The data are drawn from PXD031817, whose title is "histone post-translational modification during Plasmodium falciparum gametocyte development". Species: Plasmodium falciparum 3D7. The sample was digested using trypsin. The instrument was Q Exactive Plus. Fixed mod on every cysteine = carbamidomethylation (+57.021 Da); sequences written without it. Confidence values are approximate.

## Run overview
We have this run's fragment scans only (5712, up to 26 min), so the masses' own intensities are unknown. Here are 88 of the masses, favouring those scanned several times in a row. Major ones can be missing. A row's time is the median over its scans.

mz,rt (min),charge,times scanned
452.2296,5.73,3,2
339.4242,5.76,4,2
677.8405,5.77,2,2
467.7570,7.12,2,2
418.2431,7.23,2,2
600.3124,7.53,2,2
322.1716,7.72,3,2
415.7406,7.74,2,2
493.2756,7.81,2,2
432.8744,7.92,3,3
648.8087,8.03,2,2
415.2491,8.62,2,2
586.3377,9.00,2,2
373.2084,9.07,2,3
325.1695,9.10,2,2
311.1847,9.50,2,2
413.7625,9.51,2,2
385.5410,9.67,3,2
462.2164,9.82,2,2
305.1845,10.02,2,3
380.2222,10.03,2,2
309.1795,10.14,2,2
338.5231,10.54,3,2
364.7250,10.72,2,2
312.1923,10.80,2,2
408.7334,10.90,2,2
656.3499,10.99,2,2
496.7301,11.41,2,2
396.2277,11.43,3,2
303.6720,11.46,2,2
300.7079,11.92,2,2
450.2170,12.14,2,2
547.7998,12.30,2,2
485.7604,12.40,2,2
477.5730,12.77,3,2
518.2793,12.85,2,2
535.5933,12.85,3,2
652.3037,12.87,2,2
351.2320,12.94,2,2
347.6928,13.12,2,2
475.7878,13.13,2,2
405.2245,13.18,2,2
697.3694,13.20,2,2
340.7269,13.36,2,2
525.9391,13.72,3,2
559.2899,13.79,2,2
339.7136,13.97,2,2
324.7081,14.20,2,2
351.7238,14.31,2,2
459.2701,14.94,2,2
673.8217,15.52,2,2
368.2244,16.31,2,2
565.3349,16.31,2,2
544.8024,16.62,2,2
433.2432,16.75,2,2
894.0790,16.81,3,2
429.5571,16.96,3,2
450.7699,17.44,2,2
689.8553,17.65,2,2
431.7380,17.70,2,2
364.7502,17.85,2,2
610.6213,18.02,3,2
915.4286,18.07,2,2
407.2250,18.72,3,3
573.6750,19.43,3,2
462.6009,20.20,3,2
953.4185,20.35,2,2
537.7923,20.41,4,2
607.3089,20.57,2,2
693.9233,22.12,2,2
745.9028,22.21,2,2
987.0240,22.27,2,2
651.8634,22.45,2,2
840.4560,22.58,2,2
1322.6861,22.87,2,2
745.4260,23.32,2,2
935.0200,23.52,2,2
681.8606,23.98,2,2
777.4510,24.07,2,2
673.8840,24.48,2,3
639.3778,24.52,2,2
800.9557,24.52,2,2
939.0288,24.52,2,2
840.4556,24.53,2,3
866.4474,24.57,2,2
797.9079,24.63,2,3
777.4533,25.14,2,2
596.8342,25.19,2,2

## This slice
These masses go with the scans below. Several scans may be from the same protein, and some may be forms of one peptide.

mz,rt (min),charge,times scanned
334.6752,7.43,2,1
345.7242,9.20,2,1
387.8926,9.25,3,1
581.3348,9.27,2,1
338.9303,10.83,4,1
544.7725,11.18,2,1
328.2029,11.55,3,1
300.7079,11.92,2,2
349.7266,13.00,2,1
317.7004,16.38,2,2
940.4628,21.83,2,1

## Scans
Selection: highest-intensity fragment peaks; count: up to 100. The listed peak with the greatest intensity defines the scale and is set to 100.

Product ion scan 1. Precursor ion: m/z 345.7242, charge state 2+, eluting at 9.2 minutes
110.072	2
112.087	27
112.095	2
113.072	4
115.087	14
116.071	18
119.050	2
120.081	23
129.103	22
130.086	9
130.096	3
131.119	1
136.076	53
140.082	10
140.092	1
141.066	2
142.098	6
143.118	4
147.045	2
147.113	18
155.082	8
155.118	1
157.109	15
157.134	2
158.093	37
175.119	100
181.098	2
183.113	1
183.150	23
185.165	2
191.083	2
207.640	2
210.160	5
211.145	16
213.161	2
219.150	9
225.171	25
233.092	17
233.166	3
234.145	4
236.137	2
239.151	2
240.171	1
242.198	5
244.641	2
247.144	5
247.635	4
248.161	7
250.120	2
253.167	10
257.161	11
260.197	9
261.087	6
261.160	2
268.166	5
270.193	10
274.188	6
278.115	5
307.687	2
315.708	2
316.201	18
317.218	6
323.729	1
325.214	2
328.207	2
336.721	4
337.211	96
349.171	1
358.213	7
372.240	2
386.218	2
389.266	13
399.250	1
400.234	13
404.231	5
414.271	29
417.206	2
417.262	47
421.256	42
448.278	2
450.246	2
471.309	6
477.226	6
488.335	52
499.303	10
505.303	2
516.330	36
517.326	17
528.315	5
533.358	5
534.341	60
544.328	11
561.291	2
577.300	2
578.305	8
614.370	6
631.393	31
Top candidate: unassigned

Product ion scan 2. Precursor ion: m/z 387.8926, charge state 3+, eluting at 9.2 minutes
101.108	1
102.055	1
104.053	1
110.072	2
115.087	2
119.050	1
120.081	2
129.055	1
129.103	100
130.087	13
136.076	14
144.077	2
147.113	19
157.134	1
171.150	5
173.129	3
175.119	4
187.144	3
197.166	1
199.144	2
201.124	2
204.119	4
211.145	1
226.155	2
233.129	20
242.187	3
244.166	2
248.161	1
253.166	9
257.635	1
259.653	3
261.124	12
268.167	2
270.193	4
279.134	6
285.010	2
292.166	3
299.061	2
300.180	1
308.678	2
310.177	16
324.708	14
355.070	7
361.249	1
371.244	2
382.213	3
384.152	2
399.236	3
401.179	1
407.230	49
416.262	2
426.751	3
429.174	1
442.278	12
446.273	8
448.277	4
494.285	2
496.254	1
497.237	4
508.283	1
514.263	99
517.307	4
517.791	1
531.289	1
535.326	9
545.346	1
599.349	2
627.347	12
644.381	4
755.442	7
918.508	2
Top candidate: LREDIKPYK 0.99
Protein: ATP synthase F0 subunit a-like protein, putative (PF3D7_0719100, Q8IBR0)
Assigned peaks: 129.10: y1-H2O, 514.26: b4, 407.23: y3, 233.13: PY-CO internal, 147.11: y1, 310.18: y2, 136.08: Y immonium, 324.71: y5^2, 130.09: y1-NH3, 627.35: b5, 261.12: PY internal, 253.17: b2-NH3, 535.33: y4, 755.44: b6, 270.19: b2, 497.24: b4-NH3, 204.12: y3^2, 242.19: IK internal, 399.24: b3, 426.75: b7^2, 292.17: y2-H2O, 382.21: precursor-NH3^3, 259.65: y4-NH3^2, 371.24: a3, 268.17: y4^2, 599.35: a5, 226.16: KP internal, 101.11: K immonium, 508.28: b8^2, 257.64: b4^2, 401.18: RED internal, 102.06: E immonium, 496.25: b4-H2O

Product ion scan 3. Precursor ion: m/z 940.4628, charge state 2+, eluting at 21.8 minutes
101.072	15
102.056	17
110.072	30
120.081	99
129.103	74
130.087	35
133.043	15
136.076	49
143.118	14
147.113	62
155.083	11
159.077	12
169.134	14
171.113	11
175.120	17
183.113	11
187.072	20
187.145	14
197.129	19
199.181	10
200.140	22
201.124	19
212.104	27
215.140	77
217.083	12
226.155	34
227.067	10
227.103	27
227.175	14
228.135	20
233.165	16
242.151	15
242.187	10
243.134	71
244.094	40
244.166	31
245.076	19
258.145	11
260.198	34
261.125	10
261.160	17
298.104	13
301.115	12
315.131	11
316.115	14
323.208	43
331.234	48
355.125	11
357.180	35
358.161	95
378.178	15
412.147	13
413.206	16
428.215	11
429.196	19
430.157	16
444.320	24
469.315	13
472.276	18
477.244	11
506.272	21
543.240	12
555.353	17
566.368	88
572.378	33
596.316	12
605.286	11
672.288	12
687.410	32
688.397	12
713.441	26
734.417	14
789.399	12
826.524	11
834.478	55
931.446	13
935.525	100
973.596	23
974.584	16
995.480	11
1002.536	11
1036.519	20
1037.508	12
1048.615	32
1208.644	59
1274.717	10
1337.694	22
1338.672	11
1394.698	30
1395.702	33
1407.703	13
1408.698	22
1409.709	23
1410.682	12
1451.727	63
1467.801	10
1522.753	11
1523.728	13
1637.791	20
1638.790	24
Top candidate: IEDAGGECLTFDQLALK 0.99
Protein: 60S ribosomal protein L18-2, putative (PF3D7_1341300, C0H5G3)
Assigned peaks: 935.53: y8, 120.08: F immonium, 358.16: b3, 215.14: a2, 129.10: y1-H2O, 243.13: b2, 1451.73: y13, 147.11: y1, 1208.64: y10, 834.48: y7, 331.23: y3, 244.09: DQ internal, 130.09: y1-NH3, 357.18: DQL internal, 260.20: y2, 572.38: y5, 1395.70: y12 M+1, 687.41: y6, 1048.62: y9, 1394.70: y12, 444.32: y4, 1638.79: y15 M+1, 1337.69: y11, 1637.79: y15, 187.07: DA internal, 429.20: b4, 245.08: ED internal, 555.35: y5-NH3, 102.06: E immonium, 242.15: QL internal, 101.07: Q immonium, 133.04: C(cam) immonium, 316.12: EDA internal, 931.45: precursor-H2O^2, 298.10: EDA-H2O internal, 217.08: ED-CO internal, 596.32: y10-NH3^2, 301.12: DAGG internal, 672.29: b7, 543.24: b6, 159.08: DA-CO internal, 1522.75: y14, 315.13: AGGE internal, 428.22: DQLA internal, 227.07: ED-H2O internal, 242.19: y2-H2O

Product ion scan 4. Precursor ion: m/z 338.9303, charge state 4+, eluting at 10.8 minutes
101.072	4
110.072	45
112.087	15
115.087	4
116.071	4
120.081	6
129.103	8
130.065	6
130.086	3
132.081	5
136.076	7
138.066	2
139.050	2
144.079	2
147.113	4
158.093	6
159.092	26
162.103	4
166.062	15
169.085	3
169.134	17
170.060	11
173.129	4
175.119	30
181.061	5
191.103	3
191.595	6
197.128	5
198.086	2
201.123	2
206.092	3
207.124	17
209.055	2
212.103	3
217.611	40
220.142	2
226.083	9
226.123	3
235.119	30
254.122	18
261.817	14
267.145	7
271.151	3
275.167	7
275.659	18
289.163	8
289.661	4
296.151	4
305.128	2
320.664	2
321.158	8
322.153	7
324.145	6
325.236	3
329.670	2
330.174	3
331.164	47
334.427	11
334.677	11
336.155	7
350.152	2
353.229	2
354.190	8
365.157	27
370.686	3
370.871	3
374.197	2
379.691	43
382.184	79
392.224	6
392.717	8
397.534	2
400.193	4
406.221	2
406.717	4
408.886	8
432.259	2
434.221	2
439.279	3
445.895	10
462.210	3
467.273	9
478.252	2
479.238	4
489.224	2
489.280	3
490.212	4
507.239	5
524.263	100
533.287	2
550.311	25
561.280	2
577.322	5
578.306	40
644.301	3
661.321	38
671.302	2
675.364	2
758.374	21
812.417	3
Top candidate: QNRPVPHWYR 0.99
Protein: 60S ribosomal protein L39 (PF3D7_0611700, C0H4H3)
Assigned peaks: 524.26: y3, 382.18: b3-NH3, 331.16: y4^2, 110.07: H immonium, 379.69: y5^2, 578.31: b5-NH3, 661.32: y4, 175.12: y1, 235.12: PH internal, 159.09: W immonium, 758.37: y5, 254.12: y3-NH3^2, 207.12: PH-CO internal, 169.13: PV-CO internal, 112.09: R-NH3 immonium, 334.43: precursor-H2O^4, 334.68: precursor-NH3^4, 467.27: NRPV internal, 226.08: b2-NH3, 289.16: b5-H2O^2, 321.16: y2-NH3, 408.89: y9^3, 322.15: WY-CO internal, 136.08: Y immonium, 324.15: HW internal, 158.09: y1-NH3, 191.60: b3-NH3^2, 577.32: b5-H2O, 197.13: PV internal, 507.24: y3-NH3, 479.24: b4-NH3, 296.15: HW-CO internal, 101.07: a1, 406.72: b7-NH3^2, 812.42: b7-NH3, 370.87: y8^3, 271.15: NR internal, 644.30: y4-NH3, 191.10: b3-H2O^2, 353.23: RPV internal, 478.25: b4-H2O, 675.36: b6-NH3, 406.22: b7-H2O^2, 350.15: WY internal

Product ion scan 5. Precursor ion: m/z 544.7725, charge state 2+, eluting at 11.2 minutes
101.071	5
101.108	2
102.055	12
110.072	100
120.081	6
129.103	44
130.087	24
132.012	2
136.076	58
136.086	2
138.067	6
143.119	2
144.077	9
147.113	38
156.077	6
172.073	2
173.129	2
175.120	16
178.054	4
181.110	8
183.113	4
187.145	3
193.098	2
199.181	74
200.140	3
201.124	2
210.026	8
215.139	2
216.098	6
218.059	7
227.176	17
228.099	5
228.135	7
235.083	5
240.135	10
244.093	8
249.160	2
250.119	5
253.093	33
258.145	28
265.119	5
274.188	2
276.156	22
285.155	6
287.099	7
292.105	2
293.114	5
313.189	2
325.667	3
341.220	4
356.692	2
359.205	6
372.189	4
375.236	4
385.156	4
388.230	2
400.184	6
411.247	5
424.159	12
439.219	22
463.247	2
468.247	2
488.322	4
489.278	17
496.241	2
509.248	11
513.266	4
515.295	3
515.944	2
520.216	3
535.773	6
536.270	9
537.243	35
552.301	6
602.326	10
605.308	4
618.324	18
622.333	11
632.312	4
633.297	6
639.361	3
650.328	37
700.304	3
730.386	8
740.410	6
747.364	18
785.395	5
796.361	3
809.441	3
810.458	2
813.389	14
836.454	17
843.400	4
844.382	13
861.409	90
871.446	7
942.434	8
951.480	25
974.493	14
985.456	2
Top candidate: HDGNLLYEK 0.99
Protein: Transmembrane protein (PF3D7_0213200, O96213)
Assigned peaks: 110.07: H immonium, 199.18: LL-CO internal, 136.08: Y immonium, 129.10: y1-H2O, 147.11: y1, 650.33: b6, 537.24: b5, 253.09: b2, 258.15: y2-H2O, 951.48: y8, 130.09: y1-NH3, 439.22: y3, 276.16: y2, 227.18: LL internal, 836.45: y7, 813.39: b7, 102.06: E immonium, 424.16: b4, 622.33: a6, 509.25: a5, 144.08: GN-CO internal, 942.43: b8, 287.10: DGN internal, 228.14: NL internal, 552.30: y4, 400.18: DGNL internal, 633.30: b6-NH3, 535.77: precursor-H2O^2, 285.16: GNL internal, 235.08: b2-H2O, 265.12: YE-CO internal, 785.40: a7, 293.11: YE internal, 632.31: b6-H2O, 341.22: NLL internal, 325.67: b6^2, 520.22: b5-NH3, 796.36: b7-NH3, 200.14: NL-CO internal, 172.07: GN internal, 292.11: b3-H2O, 101.11: K immonium

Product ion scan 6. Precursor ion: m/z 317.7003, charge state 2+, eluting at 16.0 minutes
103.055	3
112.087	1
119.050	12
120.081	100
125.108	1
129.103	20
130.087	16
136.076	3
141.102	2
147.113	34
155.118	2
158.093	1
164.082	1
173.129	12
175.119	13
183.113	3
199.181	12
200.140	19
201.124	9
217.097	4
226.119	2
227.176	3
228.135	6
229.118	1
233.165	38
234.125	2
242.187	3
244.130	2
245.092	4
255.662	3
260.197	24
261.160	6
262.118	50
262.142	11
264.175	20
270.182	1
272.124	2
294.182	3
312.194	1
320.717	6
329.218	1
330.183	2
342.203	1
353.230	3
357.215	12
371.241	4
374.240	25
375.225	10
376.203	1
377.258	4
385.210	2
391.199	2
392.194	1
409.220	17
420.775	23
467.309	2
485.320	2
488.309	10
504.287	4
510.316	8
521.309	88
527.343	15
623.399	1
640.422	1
Top candidate: no reliable match

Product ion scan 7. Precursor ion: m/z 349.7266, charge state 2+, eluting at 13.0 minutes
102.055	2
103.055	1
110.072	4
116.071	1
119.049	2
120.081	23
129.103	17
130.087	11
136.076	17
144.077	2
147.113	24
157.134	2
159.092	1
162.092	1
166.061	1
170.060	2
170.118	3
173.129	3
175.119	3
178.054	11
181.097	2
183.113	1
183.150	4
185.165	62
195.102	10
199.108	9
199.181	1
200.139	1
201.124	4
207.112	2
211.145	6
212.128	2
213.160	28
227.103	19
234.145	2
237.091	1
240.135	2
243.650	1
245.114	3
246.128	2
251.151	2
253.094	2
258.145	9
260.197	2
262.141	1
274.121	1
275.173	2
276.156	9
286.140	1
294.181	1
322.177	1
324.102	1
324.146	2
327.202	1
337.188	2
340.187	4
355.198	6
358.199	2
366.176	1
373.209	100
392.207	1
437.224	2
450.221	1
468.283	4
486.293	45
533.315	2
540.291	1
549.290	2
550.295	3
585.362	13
Top candidate: unidentified

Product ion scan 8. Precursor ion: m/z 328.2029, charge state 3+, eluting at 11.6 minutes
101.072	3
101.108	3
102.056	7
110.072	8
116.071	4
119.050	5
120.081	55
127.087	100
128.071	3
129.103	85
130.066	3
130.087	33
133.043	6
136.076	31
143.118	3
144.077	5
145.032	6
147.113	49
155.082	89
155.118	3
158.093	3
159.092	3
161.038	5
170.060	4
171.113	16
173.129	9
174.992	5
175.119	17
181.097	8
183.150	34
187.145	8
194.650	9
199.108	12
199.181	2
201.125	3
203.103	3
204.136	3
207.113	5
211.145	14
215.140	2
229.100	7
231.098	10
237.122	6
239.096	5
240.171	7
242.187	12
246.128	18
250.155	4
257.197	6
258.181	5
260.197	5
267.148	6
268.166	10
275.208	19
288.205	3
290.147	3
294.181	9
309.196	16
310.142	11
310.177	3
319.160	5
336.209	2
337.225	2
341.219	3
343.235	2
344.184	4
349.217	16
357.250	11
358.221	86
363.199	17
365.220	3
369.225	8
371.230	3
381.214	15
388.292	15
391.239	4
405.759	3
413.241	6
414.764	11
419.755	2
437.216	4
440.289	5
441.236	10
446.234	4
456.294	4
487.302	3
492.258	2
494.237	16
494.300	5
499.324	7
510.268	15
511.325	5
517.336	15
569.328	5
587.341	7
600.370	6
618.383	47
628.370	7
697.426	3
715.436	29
Top candidate: GPLPTEIKK 0.99
Protein: Transmembrane protein (PF3D7_0213200, O96213)
Assigned peaks: 127.09: a2, 155.08: b2, 358.22: y6^2, 129.10: y1-H2O, 147.11: y1, 618.38: y5, 183.15: PL-CO internal, 130.09: y1-NH3, 715.44: y6, 275.21: y2, 309.20: y8^3, 171.11: PT-CO internal, 349.22: y6-H2O^2, 388.29: y3, 517.34: y4, 211.15: PL internal, 242.19: IK internal, 199.11: PT internal, 414.76: y7^2, 231.10: TE internal, 441.24: LPTE internal, 268.17: b3, 194.65: y3^2, 181.10: PT-H2O internal, 102.06: E immonium, 499.32: y4-H2O, 240.17: a3, 257.20: y2-H2O, 600.37: y5-H2O, 569.33: PTEIK internal, 258.18: y2-NH3, 250.16: b3-H2O, 344.18: TEI internal, 405.76: y7-H2O^2, 203.10: TE-CO internal, 371.23: EIK internal, 101.11: K immonium, 365.22: b4, 697.43: y6-H2O, 337.23: a4

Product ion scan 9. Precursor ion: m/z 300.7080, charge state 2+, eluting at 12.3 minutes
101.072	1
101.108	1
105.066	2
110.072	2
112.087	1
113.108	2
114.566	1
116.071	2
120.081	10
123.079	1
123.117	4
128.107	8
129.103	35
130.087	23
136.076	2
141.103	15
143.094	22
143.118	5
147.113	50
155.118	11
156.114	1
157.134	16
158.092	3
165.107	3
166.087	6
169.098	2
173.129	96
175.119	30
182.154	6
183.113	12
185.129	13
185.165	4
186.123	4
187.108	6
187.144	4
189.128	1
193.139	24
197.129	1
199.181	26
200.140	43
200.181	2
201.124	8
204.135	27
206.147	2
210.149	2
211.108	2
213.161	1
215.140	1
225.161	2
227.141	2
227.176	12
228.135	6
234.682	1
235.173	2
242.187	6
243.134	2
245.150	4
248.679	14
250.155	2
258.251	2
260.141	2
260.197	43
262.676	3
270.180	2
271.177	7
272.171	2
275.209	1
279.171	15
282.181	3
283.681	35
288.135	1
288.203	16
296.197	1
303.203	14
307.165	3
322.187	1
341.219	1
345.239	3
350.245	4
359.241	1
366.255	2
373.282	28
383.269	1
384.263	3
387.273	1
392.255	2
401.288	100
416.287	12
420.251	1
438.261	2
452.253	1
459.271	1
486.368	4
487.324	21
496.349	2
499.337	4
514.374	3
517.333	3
Top candidate: no confident match

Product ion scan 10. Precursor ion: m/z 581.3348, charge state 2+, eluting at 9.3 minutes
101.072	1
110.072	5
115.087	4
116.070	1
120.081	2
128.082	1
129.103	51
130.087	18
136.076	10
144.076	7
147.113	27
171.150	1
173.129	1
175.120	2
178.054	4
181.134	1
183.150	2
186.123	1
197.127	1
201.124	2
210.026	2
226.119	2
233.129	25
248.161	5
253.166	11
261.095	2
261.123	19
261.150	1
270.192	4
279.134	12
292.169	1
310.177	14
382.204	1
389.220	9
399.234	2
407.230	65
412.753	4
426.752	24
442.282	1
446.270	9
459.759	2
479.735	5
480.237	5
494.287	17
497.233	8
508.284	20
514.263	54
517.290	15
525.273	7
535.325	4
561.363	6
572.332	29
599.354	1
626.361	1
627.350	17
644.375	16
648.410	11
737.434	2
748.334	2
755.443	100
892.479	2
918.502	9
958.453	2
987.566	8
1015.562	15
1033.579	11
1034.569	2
Same neutral mass as scan 2, in a different charge state and at about the same time. Recurring here: scan 2's b5, b6, b7^2, b8^2, y1, y2, y3 and y4.
Top candidate: LREDIKPYK 0.99
Protein: ATP synthase F0 subunit a-like protein, putative (PF3D7_0719100, Q8IBR0)
Assigned peaks: 755.44: b6, 407.23: y3, 514.26: b4, 129.10: y1-H2O, 572.33: precursor-H2O^2, 147.11: y1, 233.13: PY-CO internal, 426.75: b7^2, 508.28: b8^2, 261.12: PY internal, 130.09: y1-NH3, 627.35: b5, 1015.56: b8, 310.18: y2, 253.17: b2-NH3, 648.41: y5, 136.08: Y immonium, 389.22: y3-H2O, 497.23: b4-NH3, 987.57: a8, 535.33: y4, 270.19: b2, 892.48: y7, 737.43: b6-H2O, 399.23: b3, 292.17: y2-H2O, 599.35: a5

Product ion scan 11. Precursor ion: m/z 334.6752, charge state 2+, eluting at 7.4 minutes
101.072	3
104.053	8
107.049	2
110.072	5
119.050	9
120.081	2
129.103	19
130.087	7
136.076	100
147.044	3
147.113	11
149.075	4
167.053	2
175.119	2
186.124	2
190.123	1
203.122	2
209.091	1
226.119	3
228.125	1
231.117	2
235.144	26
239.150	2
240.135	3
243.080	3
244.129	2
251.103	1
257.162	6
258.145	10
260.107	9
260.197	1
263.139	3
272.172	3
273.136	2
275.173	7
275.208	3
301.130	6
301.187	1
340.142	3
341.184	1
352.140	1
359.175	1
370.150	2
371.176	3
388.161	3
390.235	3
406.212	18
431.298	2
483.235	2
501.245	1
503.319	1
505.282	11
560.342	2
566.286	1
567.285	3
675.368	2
Top candidate: none found

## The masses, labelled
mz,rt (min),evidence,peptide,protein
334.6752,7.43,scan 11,unknown,-
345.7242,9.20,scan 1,unknown,-
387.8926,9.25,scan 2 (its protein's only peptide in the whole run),LREDIKPYK,"ATP synthase F0 subunit a-like protein, putative (Q8IBR0) (rests on one peptide)"
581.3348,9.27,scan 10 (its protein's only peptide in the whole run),LREDIKPYK,"ATP synthase F0 subunit a-like protein, putative (Q8IBR0) (rests on one peptide)"
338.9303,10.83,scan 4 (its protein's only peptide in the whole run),QNRPVPHWYR,60S ribosomal protein L39 (C0H4H3) (rests on one peptide)
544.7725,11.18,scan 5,HDGNLLYEK,Transmembrane protein (O96213)
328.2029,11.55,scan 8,GPLPTEIKK,Transmembrane protein (O96213)
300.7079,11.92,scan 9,unknown,-
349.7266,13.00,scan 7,unknown,-
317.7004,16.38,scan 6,unknown,-
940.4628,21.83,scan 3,IEDAGGECLTFDQLALK,"60S ribosomal protein L18-2, putative (C0H5G3)"

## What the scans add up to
- Scans 5 and 8: 2 peptides of Transmembrane protein (PF3D7_0213200, O96213). These scans cover residues 26-34 and 112-120 of its 126 residues.